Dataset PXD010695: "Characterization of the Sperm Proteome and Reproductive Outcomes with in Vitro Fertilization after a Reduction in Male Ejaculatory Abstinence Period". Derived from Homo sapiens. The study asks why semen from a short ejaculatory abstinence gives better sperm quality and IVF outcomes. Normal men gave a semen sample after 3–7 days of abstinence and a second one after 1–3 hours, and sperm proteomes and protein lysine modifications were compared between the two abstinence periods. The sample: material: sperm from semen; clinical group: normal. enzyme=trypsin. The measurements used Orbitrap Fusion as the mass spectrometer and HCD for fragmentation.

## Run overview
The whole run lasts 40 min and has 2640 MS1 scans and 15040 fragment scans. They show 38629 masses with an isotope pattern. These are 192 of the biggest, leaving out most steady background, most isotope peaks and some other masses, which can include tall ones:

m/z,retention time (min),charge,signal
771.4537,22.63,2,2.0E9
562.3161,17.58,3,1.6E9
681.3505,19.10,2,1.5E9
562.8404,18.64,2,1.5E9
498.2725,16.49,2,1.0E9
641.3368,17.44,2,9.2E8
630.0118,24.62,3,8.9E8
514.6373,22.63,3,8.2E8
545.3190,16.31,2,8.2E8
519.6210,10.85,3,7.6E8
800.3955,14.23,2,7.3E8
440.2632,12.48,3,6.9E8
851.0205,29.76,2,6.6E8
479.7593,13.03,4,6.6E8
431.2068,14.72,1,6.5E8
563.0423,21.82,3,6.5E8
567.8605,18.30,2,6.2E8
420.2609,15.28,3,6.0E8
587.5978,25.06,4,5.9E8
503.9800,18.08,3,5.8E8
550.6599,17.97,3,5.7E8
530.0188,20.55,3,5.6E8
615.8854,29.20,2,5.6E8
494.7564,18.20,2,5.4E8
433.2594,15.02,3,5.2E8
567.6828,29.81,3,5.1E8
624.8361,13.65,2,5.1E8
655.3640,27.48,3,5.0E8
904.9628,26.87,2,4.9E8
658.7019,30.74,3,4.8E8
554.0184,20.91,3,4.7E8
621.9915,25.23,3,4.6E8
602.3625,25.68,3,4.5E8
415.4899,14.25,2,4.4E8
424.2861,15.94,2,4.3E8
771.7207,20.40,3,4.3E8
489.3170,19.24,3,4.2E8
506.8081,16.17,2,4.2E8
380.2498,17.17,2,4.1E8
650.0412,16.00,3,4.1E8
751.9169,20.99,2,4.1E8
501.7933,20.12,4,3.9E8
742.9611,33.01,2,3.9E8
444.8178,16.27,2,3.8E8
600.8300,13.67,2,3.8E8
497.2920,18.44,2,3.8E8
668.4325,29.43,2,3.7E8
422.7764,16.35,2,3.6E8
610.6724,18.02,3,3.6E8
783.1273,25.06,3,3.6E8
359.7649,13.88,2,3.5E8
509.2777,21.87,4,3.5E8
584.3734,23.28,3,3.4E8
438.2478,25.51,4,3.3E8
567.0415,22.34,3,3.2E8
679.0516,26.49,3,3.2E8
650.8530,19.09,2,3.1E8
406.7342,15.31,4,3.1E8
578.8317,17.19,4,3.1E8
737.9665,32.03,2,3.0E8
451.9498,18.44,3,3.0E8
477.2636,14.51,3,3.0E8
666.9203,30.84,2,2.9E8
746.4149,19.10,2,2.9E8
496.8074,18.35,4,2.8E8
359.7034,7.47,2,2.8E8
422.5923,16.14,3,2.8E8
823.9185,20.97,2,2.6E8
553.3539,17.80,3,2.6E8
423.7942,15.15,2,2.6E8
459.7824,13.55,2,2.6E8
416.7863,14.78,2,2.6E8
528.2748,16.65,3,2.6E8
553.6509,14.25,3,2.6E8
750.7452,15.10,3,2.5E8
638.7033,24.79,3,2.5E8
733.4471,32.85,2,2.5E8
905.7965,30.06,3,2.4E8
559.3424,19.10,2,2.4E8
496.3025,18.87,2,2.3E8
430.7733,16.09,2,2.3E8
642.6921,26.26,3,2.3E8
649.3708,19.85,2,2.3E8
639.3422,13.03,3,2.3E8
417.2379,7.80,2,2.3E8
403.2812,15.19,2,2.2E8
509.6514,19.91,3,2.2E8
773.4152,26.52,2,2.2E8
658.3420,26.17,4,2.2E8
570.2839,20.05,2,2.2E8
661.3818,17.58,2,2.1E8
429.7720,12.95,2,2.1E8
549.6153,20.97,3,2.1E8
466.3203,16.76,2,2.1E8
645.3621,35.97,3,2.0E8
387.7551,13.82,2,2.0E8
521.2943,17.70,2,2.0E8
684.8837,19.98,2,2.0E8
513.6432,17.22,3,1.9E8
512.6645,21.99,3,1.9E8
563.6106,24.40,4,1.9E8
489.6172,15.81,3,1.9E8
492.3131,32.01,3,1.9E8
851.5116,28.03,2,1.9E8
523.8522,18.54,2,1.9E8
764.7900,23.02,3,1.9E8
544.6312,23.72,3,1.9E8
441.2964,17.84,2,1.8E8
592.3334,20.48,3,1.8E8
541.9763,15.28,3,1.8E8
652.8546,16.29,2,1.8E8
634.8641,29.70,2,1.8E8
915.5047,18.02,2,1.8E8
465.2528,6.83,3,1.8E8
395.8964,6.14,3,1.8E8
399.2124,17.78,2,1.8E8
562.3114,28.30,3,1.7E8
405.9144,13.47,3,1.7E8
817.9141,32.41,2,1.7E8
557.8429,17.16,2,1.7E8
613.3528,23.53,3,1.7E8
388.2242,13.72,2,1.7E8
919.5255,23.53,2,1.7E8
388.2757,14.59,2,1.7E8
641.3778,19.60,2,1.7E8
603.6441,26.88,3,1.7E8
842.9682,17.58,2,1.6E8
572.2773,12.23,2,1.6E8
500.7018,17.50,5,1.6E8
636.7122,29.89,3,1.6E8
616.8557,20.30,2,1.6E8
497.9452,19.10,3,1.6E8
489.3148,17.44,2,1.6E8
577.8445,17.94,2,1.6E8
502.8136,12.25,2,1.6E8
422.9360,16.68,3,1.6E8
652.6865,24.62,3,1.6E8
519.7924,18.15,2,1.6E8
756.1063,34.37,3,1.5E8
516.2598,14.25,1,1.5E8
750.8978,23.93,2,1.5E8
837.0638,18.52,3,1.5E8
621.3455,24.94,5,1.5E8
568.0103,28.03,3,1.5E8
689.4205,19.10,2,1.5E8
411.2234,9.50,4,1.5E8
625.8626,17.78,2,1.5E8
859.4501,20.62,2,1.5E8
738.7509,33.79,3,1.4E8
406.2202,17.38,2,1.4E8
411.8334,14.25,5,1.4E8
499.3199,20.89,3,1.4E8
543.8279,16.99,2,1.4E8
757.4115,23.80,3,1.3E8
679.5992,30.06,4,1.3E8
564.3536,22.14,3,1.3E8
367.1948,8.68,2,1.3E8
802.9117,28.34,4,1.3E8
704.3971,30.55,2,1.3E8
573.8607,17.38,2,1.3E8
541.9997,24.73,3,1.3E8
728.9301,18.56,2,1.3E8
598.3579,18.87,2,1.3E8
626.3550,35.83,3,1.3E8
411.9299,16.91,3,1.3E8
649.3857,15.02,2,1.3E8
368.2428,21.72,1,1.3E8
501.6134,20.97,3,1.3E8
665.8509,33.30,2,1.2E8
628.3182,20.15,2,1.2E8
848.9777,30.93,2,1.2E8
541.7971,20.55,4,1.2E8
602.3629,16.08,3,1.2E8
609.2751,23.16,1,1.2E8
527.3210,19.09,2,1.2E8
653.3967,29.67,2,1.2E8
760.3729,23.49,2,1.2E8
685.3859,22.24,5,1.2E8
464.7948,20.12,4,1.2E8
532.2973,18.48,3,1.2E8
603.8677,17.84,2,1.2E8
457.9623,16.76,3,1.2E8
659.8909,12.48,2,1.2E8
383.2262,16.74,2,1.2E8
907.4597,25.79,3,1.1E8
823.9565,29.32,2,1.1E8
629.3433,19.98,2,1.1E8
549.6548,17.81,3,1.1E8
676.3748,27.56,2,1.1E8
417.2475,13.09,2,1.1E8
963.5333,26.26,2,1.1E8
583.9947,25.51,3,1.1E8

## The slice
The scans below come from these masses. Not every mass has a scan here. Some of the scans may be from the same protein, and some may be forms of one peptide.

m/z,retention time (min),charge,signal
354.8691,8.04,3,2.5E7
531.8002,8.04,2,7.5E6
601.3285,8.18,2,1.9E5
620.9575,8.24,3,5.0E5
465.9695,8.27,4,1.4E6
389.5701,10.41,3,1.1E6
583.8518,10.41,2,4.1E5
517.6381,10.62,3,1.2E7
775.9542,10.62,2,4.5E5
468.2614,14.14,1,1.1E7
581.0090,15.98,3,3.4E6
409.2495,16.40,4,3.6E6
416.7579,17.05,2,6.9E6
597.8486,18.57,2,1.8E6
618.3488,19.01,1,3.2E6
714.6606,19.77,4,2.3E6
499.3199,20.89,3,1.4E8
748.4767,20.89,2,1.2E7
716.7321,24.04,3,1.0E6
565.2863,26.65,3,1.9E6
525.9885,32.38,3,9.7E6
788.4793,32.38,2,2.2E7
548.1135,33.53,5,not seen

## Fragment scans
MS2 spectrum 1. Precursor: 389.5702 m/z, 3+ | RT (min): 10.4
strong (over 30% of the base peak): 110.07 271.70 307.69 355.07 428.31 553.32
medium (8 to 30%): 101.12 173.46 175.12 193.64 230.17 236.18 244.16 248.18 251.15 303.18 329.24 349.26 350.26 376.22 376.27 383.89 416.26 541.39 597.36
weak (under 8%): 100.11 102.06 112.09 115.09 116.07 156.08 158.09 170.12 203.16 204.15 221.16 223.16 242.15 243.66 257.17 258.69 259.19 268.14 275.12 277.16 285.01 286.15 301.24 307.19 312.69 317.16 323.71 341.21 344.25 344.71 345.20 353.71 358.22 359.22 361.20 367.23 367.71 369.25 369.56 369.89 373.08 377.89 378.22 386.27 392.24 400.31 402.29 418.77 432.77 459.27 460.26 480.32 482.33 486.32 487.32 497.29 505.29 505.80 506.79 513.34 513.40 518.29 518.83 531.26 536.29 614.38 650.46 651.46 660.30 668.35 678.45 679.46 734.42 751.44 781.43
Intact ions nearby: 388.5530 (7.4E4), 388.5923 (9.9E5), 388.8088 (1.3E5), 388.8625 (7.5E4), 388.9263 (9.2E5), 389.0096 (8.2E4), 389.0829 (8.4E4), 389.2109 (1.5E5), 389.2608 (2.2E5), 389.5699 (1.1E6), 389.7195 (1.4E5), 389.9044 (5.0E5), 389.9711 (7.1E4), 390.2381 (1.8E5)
Interpreted peaks: 110.07 immonium H; 112.09 immonium R-NH3; 158.09 y1-NH3; 175.12 y1; 193.64 b1^2; 223.16 int(HL-CO); 230.17 tag ion; 242.15 int(LQ); 251.15 int(HL); 277.16 y4^2; 286.15 y2-NH3; 303.18 y2; 307.69 b3^2; 367.71 b4-NH3^2; 376.22 b4^2; 383.89 precursor-NH3^3; 386.27 b1; 416.26 y3; 432.77 b5^2; 482.33 b2-NH3; 536.29 y4-NH3; 553.32 y4; 597.36 b3-NH3; 614.38 b3; 668.35 y5; 734.42 b4-NH3; 751.44 b4; 781.43 y6
Peptide candidates: {"[+229.1629]-RLDHLQR": "secure"}
Source protein: Immunoglobulin-binding protein 1 (IGBP1, P78318)

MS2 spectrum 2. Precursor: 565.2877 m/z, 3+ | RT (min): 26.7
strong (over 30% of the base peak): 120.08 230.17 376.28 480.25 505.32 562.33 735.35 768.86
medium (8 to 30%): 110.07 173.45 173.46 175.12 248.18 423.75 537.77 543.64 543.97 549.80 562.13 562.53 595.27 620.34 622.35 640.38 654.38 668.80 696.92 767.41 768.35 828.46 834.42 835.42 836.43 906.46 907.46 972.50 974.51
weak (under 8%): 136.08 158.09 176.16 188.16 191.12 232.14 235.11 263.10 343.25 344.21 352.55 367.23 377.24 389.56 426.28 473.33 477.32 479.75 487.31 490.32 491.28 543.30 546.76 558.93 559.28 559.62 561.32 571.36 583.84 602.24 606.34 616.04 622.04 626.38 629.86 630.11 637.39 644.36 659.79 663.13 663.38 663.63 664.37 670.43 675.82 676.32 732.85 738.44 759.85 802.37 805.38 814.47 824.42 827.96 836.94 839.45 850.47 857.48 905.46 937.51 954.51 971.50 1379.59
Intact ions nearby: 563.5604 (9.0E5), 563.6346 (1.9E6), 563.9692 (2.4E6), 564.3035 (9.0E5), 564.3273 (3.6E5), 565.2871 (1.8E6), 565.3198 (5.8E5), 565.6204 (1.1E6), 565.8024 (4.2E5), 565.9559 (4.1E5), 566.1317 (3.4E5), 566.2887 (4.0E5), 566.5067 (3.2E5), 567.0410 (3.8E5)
Interpreted peaks: 120.08 immonium F; 230.17 tag ion; 344.21 b1; 376.28 y1; 480.25 y6^2; 487.31 y2-H2O; 491.28 b2; 505.32 y2; 537.77 y7^2; 559.28 precursor-H2O^3; 559.62 precursor-NH3^3; 675.82 y9^2; 676.32 y9^2 13C; 735.35 b4; 834.42 b5; 905.46 b6
Peptide candidates: {"[+229.1629]-NFEDVAFDEK[+229.1629] + a sodium ion in place of a proton (+21.982 Da) (site open)": "probable"}
Source protein: Protein disulfide-isomerase (P4HB, P07237)

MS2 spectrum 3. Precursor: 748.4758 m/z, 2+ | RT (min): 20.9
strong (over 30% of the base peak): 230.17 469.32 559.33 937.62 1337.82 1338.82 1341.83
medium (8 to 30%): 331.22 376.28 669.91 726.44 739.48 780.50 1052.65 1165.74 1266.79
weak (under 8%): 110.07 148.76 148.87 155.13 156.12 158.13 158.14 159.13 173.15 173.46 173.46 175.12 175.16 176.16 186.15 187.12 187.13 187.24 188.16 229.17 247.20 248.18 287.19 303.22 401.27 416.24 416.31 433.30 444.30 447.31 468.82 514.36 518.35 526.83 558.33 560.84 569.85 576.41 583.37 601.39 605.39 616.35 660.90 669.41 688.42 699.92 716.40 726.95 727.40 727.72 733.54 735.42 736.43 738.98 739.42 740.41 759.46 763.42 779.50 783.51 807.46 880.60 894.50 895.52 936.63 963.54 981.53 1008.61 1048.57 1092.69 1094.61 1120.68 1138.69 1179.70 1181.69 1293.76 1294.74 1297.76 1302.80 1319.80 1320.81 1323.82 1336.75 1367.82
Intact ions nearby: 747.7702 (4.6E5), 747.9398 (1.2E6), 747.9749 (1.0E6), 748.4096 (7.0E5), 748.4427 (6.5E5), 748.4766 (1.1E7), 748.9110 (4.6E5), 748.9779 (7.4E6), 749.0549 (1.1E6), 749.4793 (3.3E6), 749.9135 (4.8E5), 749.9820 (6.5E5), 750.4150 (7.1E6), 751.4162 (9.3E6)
Interpreted peaks: 230.17 tag ion; 303.22 a1; 331.22 b1; 376.28 y1; 416.31 a2; 444.30 b2; 469.32 y4^2; 526.83 y5^2; 559.33 b3; 560.84 b6^2; 583.37 y6^2; 616.35 b4; 733.54 y2; 735.42 a5; 763.42 b5; 880.60 y3; 937.62 y4; 1052.65 y5; 1092.69 a6; 1120.68 b6; 1165.74 y6
Peptide candidates: {"[+229.1629]-TLDGFK[+229.1629]K[+229.1629]": "secure"}
Source protein: Protein disulfide-isomerase (P4HB, P07237)

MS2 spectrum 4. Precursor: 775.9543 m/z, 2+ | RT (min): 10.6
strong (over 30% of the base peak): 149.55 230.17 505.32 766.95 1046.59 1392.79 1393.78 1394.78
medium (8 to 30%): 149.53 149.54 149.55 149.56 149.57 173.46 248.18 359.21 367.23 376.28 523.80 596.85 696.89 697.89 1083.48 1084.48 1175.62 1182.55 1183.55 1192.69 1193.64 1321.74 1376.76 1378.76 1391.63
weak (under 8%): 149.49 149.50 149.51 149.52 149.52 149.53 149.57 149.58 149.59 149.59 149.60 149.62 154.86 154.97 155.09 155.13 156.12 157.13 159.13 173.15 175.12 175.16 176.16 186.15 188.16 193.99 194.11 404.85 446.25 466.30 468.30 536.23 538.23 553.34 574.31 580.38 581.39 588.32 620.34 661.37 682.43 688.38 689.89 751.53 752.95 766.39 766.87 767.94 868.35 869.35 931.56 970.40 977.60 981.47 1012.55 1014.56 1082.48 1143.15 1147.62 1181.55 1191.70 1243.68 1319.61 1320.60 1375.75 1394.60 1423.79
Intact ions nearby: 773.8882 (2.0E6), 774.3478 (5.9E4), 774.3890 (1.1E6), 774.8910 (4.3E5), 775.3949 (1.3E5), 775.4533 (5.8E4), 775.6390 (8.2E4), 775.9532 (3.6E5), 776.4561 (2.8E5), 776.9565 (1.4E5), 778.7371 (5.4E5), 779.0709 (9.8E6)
Interpreted peaks: 230.17 tag ion; 359.21 b1; 376.28 y1; 446.25 b2; 505.32 y2; 523.80 b5^2; 553.34 y5^2; 574.31 b3; 588.32 b6^2; 596.85 y6^2; 620.34 y3; 688.38 int(SQK[+229.1629]D); 766.95 precursor-H2O^2; 931.56 b4; 977.60 y4; 1046.59 b5; 1175.62 b6; 1192.69 y6
Peptide candidates: {"[+229.1629]-ESQK[+229.1629]DEK[+229.1629]": "secure"}
Source protein: Cylicin-1 (CYLC1, P35663) (or a close relative)

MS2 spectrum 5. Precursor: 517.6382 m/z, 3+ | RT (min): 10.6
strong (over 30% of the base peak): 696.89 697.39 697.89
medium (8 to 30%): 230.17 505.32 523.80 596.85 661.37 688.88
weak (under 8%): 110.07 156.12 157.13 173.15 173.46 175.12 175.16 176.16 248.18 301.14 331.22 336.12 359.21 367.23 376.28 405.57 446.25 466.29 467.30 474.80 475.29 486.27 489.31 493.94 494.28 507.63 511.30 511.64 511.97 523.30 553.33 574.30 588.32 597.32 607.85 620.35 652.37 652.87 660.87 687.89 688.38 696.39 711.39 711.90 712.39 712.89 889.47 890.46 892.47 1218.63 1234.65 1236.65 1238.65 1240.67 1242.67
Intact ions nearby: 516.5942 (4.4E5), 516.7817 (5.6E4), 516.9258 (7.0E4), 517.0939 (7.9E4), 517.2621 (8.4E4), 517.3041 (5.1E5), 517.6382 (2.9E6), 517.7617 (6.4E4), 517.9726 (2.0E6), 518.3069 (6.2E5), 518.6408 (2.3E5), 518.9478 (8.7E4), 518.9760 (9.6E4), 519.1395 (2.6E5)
The same neutral mass as scan 4, in a different charge state and at about the same time. Shared peaks include that scan's b3, b5^2, b6^2, y1, y2, y3, y5^2 and y6^2.
Interpreted peaks: 230.17 tag ion; 331.22 a1; 359.21 b1; 376.28 y1; 446.25 b2; 466.29 b4^2; 489.31 y4^2; 505.32 y2; 511.64 precursor-H2O^3; 511.97 precursor-NH3^3; 523.80 b5^2; 553.33 y5^2; 574.30 b3; 588.32 b6^2; 596.85 y6^2; 620.35 y3
Peptide candidates: {"[+229.1629]-ESQK[+229.1629]DEK[+229.1629]": "secure"}
Source protein: Cylicin-1 (CYLC1, P35663) (or a close relative)

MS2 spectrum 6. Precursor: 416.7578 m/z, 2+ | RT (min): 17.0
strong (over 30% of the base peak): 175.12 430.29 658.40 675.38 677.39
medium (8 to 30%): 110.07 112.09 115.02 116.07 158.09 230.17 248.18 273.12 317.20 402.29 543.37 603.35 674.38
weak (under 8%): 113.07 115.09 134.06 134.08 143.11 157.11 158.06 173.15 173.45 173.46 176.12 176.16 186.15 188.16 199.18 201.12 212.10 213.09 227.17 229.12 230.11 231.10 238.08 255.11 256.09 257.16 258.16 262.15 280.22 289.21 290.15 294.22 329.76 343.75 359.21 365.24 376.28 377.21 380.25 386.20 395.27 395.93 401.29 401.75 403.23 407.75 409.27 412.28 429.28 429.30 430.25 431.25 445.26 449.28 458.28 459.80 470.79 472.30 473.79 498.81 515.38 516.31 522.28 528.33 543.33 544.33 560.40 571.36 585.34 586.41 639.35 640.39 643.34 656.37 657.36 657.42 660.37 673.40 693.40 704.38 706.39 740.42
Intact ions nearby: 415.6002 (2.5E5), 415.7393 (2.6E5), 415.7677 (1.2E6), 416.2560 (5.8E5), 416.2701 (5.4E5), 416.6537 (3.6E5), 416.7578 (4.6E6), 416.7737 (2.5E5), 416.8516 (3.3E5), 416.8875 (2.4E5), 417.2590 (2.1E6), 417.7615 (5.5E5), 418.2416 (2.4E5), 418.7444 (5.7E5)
Interpreted peaks: no ion series assigned
Peptide candidates: none found

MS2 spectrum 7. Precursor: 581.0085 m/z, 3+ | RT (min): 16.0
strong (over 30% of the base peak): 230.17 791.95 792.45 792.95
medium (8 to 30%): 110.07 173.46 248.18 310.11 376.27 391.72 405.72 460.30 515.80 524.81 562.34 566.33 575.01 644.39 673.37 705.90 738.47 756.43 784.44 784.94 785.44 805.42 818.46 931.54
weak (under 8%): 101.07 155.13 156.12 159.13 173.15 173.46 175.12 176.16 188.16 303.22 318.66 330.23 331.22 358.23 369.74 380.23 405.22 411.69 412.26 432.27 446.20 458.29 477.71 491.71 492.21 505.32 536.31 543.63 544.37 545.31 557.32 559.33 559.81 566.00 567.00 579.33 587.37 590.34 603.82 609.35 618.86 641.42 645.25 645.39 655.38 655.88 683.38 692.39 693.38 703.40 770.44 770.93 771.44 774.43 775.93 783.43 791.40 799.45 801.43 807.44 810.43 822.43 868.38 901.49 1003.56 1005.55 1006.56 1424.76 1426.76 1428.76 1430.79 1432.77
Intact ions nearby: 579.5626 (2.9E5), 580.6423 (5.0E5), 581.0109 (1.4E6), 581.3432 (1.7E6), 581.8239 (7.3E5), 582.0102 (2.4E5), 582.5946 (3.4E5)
Interpreted peaks: 230.17 tag ion; 303.22 a1; 331.22 b1; 376.27 y1; 432.27 b2; 460.30 y4^2; 505.32 y2; 545.31 y3-NH3; 562.34 y3; 575.01 precursor-H2O^3; 579.33 b3; 590.34 b6^2; 618.86 b7^2; 655.38 y7^2; 655.88 y7^2 13C; 683.38 b8^2; 693.38 b4; 705.90 y8^2; 822.43 b5
Peptide candidates: {"[+229.1629]-TTFNEK[+229.1629]GEK[+229.1629]": "probable"}
Source protein: Cylicin-1 (CYLC1, P35663)

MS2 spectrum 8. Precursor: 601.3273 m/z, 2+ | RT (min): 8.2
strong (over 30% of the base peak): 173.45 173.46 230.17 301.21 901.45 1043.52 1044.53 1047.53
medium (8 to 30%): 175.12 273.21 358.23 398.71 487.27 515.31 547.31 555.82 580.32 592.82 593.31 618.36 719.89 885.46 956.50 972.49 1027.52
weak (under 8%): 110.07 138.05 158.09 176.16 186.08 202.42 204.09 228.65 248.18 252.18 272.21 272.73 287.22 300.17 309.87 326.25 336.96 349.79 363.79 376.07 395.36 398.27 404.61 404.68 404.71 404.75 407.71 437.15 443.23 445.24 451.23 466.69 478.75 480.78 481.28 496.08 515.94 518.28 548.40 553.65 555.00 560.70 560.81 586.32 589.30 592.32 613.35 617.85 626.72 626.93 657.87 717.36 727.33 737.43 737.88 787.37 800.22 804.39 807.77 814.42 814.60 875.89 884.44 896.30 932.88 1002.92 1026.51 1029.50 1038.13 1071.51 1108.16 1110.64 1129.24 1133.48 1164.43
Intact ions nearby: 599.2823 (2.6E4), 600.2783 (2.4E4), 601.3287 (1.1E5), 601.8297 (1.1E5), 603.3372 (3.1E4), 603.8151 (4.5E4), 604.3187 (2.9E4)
Interpreted peaks: 158.09 y1-NH3; 175.12 y1; 230.17 tag ion; 273.21 a1; 300.17 y3-NH3; 301.21 b1; 445.24 y5; 451.23 y10^2; 589.30 y7; 592.32 precursor-H2O^2; 592.82 precursor-NH3^2; 613.35 b4; 717.36 y8; 787.37 y9-NH3; 804.39 y9; 814.42 b7; 885.46 b8; 901.45 y10; 956.50 b9; 1027.52 b10
Peptide candidates: {"[+229.1629]-APSQGSGAAAR": "secure"}
Source protein: Brain-specific serine protease 4 (PRSS22, Q9GZN4)

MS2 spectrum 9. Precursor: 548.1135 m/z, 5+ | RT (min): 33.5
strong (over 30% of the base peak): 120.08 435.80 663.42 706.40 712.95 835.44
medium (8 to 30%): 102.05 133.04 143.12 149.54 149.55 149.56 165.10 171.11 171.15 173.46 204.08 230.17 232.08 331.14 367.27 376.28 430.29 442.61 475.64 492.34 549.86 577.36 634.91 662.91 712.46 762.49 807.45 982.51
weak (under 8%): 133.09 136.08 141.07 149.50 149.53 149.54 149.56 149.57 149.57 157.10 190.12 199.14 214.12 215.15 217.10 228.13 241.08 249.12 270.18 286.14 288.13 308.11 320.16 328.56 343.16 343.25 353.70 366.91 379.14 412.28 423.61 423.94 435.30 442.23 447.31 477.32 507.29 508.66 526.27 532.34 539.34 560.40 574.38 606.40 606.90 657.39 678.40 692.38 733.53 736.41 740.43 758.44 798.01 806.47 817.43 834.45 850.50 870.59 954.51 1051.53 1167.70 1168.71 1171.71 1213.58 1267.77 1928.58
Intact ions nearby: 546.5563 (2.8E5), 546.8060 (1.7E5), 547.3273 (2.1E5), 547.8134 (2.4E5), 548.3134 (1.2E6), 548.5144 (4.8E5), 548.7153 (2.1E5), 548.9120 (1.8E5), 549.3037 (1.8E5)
Interpreted peaks: 102.05 immonium E; 120.08 immonium F; 133.04 immonium C(cam); 143.12 int(AV-CO); 157.10 int(VG); 171.11 int(AV); 171.15 int(VV-CO); 199.14 int(VV); 204.08 int(C[+57.0215]A-CO); 214.12 int(VGG); 228.13 int(GGL); 230.17 tag ion; 232.08 int(C[+57.0215]A); 270.18 int(AVV); 286.14 int(GLD); 308.11 int(FC[+57.0215]); 328.56 y4^3; 331.14 int(C[+57.0215]AV); 343.16 int(GGLD); 343.25 b1; 366.91 y5^3; 367.27 y2^2; 376.28 y1; 379.14 int(FC[+57.0215]A); 412.28 b2-H2O; 423.61 y7^3; 430.29 b2; 435.80 y3^2; 442.61 y8^3; 475.64 y9^3; 492.34 y4^2; 508.66 y10^3; 532.34 y11^3; 549.86 y5^2; 577.36 b3; 606.40 y6^2; 606.90 y6^2 13C; 634.91 y7^2; 663.42 y8^2; 678.40 a4; 706.40 b4; 712.95 y9^2; 733.53 y2; 762.49 y10^2; 798.01 y11^2; 807.45 a5; 817.43 b5-H2O; 835.44 b5; 870.59 y3; 954.51 a6; 982.51 b6; 1213.58 b8
Peptide candidates: {"[+229.1629]-ISFEEFC[+57.0215]AVVGGLDIHK[+229.1629]K[+229.1629]": "secure"}
Source protein: Calcineurin subunit B type 1 (PPP3R1, P63098)

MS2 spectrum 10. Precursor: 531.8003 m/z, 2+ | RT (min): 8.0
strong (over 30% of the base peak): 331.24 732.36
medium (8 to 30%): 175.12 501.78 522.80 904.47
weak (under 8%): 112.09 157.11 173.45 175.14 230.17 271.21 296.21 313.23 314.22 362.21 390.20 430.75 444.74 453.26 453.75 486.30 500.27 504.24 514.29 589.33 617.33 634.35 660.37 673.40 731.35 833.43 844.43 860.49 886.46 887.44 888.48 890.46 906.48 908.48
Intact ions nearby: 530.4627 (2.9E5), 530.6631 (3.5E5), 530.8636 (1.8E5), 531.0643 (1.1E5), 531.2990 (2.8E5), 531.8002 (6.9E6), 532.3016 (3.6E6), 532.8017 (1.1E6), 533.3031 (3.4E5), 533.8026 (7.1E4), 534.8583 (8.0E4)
Interpreted peaks: 112.09 immonium R-NH3; 157.11 y1-H2O; 175.12 y1; 230.17 tag ion; 362.21 a1; 390.20 b1; 504.24 b2; 522.80 precursor-H2O^2; 589.33 a3; 617.33 b3; 673.40 y6; 860.49 a6; 888.48 b6
Peptide candidates: {"[+229.1629]-C[+57.0215]NLALSR": "probable"}
Source protein: Growth arrest-specific protein 1 (GAS1, P54826)

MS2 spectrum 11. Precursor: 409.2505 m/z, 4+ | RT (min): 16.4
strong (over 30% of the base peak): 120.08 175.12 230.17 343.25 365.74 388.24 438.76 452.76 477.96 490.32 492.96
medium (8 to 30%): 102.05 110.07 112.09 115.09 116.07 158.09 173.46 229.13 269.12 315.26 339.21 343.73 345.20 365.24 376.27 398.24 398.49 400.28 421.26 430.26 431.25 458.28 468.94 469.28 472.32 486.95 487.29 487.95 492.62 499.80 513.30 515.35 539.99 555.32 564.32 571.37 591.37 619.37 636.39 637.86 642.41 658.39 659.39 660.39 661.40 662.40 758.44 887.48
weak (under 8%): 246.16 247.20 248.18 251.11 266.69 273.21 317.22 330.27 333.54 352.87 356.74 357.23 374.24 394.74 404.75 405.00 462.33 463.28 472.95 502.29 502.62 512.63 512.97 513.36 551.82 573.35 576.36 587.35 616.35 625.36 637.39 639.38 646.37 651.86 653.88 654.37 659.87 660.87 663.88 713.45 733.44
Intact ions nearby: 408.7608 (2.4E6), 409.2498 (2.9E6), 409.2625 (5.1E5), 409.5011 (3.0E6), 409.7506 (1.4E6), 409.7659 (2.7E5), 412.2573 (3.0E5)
Interpreted peaks: 102.05 immonium E; 112.09 immonium R-NH3; 120.08 immonium F; 158.09 y1-NH3; 175.12 y1; 230.17 tag ion; 266.69 y2^2; 315.26 a1; 317.22 y3^2; 339.21 y6^3; 343.25 b1; 356.74 y4-H2O^2; 357.23 y4-NH3^2; 365.74 y4^2; 388.24 b4^2; 404.75 precursor-H2O^4; 405.00 precursor-H2O^4 13C; 421.26 y5-H2O^2; 430.26 y5^2; 431.25 y8^3; 452.76 b5^2; 462.33 a2; 490.32 b2; 499.80 y6-NH3^2; 515.35 y2-NH3; 564.32 y7-NH3^2; 591.37 a3; 619.37 b3; 637.86 y8-NH3^2; 646.37 y8^2; 713.45 y4-NH3; 758.44 b4-NH3; 887.48 b5-NH3
Peptide candidates: {"[+229.1629]-LFEREPTK[+229.1629]R": "secure"}
Source protein: Protein kinase C delta type (PRKCD, Q05655)

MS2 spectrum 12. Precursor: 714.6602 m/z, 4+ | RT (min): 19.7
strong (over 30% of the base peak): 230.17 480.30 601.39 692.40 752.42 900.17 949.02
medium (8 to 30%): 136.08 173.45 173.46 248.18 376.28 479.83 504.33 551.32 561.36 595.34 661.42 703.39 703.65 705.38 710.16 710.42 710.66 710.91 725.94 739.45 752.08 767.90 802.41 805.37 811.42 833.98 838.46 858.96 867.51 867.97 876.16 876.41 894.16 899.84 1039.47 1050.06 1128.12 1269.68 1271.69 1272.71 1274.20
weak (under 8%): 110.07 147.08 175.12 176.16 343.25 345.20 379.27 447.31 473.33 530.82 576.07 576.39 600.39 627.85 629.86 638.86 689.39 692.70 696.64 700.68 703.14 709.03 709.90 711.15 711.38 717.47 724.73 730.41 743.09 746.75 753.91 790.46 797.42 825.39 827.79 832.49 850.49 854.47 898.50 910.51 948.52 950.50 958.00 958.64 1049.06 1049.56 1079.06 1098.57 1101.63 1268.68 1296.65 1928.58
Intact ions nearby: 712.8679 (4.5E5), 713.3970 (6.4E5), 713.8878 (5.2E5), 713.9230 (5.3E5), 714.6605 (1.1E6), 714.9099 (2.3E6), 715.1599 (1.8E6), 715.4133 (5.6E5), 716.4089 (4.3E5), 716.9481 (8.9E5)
Interpreted peaks: 136.08 immonium Y; 230.17 tag ion; 343.25 b1; 376.28 y1; 379.27 b3^2; 447.31 y2; 479.83 y5^2; 480.30 b5^2; 504.33 y3; 530.82 b6^2; 561.36 y6^2; 595.34 b7^2; 601.39 y4; 629.86 b8-H2O^2; 638.86 b8^2; 661.42 y8^2; 703.39 b9^2; 710.16 precursor-H2O^4; 710.42 precursor-H2O^4 13C; 725.94 y9^2; 752.42 b14^3; 767.90 b10^2; 790.46 y10^2; 802.41 b11-H2O^2; 811.42 b11^2; 833.98 y11^2; 838.46 y17^3; 858.96 b12-H2O^2; 867.97 b12^2; 898.50 y12^2; 949.02 y13^2; 958.64 y5; 1050.06 y15^2; 1128.12 b14^2
Peptide candidates: {"[+229.1629]-IK[+229.1629]GSDTESEESLYK[+229.1629]PGAK[+229.1629]": "secure"}
Source protein: Cylicin-1 (CYLC1, P35663)

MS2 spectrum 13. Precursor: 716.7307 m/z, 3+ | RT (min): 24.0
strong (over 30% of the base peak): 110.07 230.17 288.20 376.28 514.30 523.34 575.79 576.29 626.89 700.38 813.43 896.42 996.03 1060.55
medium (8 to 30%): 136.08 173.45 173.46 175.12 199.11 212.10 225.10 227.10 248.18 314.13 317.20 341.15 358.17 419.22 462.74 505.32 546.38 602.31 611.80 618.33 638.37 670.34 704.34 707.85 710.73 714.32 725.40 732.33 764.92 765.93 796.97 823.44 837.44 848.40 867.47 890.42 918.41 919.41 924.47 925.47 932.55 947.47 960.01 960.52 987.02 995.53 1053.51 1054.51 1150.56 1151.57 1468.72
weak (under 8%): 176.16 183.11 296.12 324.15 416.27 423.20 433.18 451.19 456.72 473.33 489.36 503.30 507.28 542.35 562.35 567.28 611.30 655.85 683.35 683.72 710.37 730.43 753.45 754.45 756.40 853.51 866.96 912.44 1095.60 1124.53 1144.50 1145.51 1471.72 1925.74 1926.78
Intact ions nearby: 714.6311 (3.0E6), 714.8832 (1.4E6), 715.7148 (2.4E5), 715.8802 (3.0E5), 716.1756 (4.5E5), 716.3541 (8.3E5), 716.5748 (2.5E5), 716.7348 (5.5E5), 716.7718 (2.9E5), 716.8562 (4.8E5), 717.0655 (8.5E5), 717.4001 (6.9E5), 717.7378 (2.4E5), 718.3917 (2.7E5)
Interpreted peaks: 136.08 immonium Y; 230.17 tag ion; 317.20 b1; 376.28 y1; 416.27 b2; 503.30 b3; 523.34 y2; 618.33 b4; 626.89 y7^2; 638.37 y3; 655.85 b8^2; 710.73 precursor-H2O^3; 725.40 y4; 765.93 y9^2; 813.43 b11^2; 823.44 y10^2; 866.96 y11^2; 896.42 b6
Peptide candidates: {"[+229.1629]-SVSDYDGK[+229.1629]LSN[+0.9840]FK[+229.1629]": "secure"}
Source protein: Protein disulfide-isomerase (P4HB, P07237)

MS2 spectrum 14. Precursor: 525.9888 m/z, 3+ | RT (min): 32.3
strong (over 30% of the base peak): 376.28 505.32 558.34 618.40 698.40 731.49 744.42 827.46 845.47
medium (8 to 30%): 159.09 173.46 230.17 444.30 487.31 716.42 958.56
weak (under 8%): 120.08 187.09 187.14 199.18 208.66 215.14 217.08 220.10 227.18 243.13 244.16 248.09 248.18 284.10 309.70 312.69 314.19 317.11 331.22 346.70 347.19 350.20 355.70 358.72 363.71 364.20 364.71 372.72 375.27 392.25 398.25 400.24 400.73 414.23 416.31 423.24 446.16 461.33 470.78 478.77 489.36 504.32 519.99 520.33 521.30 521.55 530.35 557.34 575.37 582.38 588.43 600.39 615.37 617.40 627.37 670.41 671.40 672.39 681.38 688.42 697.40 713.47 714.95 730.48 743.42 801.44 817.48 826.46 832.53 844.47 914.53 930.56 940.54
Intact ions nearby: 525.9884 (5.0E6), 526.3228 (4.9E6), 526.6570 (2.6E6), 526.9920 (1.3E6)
Interpreted peaks: 159.09 immonium W; 187.14 int(TL-CO); 199.18 int(LL-CO); 215.14 int(TL); 227.18 int(LL); 230.17 tag ion; 243.13 int(LE); 244.16 y2-H2O^2; 309.70 y3^2; 331.22 b1; 376.28 y1; 416.31 a2; 444.30 b2; 487.31 y2-H2O; 505.32 y2; 530.35 a3; 558.34 b3; 600.39 y3-H2O; 618.40 y3; 713.47 y4-H2O; 731.49 y4; 744.42 b4; 817.48 a5; 827.46 b5-H2O; 832.53 y5; 845.47 b5; 930.56 a6; 940.54 b6-H2O; 958.56 b6
Peptide candidates: {"[+229.1629]-TINWTLLEK[+229.1629]": "secure"}
Source protein: Protein kinase C delta type (PRKCD, Q05655)

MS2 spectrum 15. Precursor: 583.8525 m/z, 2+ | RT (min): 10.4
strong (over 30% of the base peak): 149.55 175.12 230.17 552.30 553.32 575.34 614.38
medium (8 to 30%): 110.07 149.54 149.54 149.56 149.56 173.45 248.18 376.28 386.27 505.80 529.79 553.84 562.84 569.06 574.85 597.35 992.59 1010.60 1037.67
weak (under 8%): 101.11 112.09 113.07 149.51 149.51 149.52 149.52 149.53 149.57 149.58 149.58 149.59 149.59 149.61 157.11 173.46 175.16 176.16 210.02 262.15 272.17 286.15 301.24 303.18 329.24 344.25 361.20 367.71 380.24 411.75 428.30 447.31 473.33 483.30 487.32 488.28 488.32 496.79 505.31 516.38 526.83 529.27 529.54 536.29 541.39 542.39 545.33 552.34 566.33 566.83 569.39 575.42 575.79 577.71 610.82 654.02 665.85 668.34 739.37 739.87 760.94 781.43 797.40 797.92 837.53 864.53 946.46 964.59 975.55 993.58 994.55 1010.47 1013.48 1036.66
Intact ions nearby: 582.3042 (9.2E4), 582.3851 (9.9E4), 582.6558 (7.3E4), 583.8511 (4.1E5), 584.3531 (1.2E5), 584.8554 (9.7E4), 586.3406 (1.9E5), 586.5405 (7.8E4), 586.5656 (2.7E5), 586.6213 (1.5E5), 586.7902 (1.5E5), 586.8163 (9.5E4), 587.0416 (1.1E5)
Same neutral mass as scan 1, at another charge and at about the same time. Shared peaks include that scan's b1, b3, y1, y2, y4, y5 and y6.
Interpreted peaks: 110.07 immonium H; 112.09 immonium R-NH3; 157.11 y1-H2O; 175.12 y1; 230.17 tag ion; 286.15 y2-NH3; 303.18 y2; 367.71 b4-NH3^2; 386.27 b1; 488.28 b6-NH3^2; 496.79 b6^2; 536.29 y4-NH3; 553.32 y4; 574.85 precursor-H2O^2; 575.34 precursor-NH3^2; 597.35 b3-NH3; 614.38 b3; 668.34 y5; 781.43 y6; 864.53 b5; 964.59 a6; 975.55 b6-NH3; 992.59 b6
Peptide candidates: {"[+229.1629]-RLDHLQR": "probable"}
Source protein: Immunoglobulin-binding protein 1 (IGBP1, P78318)

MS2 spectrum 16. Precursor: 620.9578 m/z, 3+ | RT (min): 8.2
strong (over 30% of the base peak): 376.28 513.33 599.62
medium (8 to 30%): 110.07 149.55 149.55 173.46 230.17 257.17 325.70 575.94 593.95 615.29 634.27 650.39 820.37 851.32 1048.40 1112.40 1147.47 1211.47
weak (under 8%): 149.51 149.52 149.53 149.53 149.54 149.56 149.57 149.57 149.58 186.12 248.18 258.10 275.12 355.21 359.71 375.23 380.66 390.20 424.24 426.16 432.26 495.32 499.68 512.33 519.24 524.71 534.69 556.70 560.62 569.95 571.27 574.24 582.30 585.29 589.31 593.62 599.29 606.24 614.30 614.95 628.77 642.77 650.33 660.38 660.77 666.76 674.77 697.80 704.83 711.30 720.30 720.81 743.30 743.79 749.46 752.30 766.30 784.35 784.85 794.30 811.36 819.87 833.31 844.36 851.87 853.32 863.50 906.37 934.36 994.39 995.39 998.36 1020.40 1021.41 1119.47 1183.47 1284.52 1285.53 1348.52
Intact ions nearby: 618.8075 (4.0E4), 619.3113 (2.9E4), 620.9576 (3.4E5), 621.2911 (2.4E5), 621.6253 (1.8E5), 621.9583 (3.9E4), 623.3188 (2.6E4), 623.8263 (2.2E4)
Interpreted peaks: 110.07 immonium H; 230.17 tag ion; 257.17 y2^2; 275.12 int(HH); 325.70 y3^2; 375.23 y4^2; 376.28 y1; 390.20 b1; 432.26 y5^2; 495.32 y2-H2O; 513.33 y2; 519.24 b2; 582.30 y8-CH4SO^2; 599.62 precursor-CH4SO^3; 614.30 y8^2; 614.95 precursor-H2O^3; 615.29 precursor-NH3^3; 634.27 b3; 650.39 y3; 674.77 b9^2; 743.30 b10^2; 749.46 y4; 766.30 a4; 794.30 b4; 833.31 b5-H2O; 851.32 b5; 863.50 y5; 934.36 b6-CH4SO; 998.36 b6; 1048.40 b7-CH4SO; 1112.40 b7; 1147.47 b8-CH4SO; 1183.47 a8; 1211.47 b8; 1284.52 b9-CH4SO; 1285.53 b9-CH4SO 13C; 1348.52 b9
Peptide candidates: {"[+229.1629]-C[+57.0215]EDC[+57.0215]GM[+15.9949]NVHHK[+229.1629]": "secure"}
Source protein: Protein kinase C delta type (PRKCD, Q05655)

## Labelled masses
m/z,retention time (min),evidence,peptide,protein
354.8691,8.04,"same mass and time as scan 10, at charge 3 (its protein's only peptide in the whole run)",[+229.1629]-C[+57.0215]NLALSR,GAS1 (rests on one peptide)
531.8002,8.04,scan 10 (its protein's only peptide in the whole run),[+229.1629]-C[+57.0215]NLALSR,GAS1 (rests on one peptide)
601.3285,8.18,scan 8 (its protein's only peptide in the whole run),[+229.1629]-APSQGSGAAAR,PRSS22 (rests on one peptide)
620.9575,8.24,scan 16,[+229.1629]-C[+57.0215]EDC[+57.0215]GM[+15.9949]NVHHK[+229.1629],PRKCD
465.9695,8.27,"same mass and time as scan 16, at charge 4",[+229.1629]-C[+57.0215]EDC[+57.0215]GM[+15.9949]NVHHK[+229.1629],PRKCD
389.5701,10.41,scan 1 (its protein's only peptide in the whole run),[+229.1629]-RLDHLQR,IGBP1 (rests on one peptide)
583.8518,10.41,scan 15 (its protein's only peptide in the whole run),[+229.1629]-RLDHLQR,IGBP1 (rests on one peptide)
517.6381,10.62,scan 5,[+229.1629]-ESQK[+229.1629]DEK[+229.1629],CYLC1 (or a close relative)
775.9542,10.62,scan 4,[+229.1629]-ESQK[+229.1629]DEK[+229.1629],CYLC1 (or a close relative)
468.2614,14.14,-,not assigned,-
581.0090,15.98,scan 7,[+229.1629]-TTFNEK[+229.1629]GEK[+229.1629],CYLC1
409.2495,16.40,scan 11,[+229.1629]-LFEREPTK[+229.1629]R,PRKCD
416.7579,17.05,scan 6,not assigned,-
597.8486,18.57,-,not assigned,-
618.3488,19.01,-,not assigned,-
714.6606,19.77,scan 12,[+229.1629]-IK[+229.1629]GSDTESEESLYK[+229.1629]PGAK[+229.1629],CYLC1
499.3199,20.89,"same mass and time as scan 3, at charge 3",[+229.1629]-TLDGFK[+229.1629]K[+229.1629],P4HB
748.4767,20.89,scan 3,[+229.1629]-TLDGFK[+229.1629]K[+229.1629],P4HB
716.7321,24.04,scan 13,[+229.1629]-SVSDYDGK[+229.1629]LSN[+0.9840]FK[+229.1629],P4HB
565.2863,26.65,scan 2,[+229.1629]-NFEDVAFDEK[+229.1629] with a sodium ion in place of a proton (+21.982 Da); the site is not settled,P4HB
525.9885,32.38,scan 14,[+229.1629]-TINWTLLEK[+229.1629],PRKCD
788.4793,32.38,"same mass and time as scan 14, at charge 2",[+229.1629]-TINWTLLEK[+229.1629],PRKCD
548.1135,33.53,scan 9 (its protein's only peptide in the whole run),[+229.1629]-ISFEEFC[+57.0215]AVVGGLDIHK[+229.1629]K[+229.1629],PPP3R1 (rests on one peptide)

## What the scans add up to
- Scans 2, 3 and 13: 3 peptides of Protein disulfide-isomerase (P4HB, P07237). These scans cover residues 264-276, 376-385 and 462-468 of its 508 residues.
- Scans 4, 5, 7 and 12: 3 peptides of Cylicin-1 (CYLC1, P35663). These scans cover residues 417-423, 538-555 and 586-594 of its 651 residues. 1 of the peptides could also come from a close relative.
- Scans 11, 14 and 16: 3 peptides of Protein kinase C delta type (PRKCD, Q05655). These scans cover residues 261-271, 582-590 and 605-613 of its 676 residues.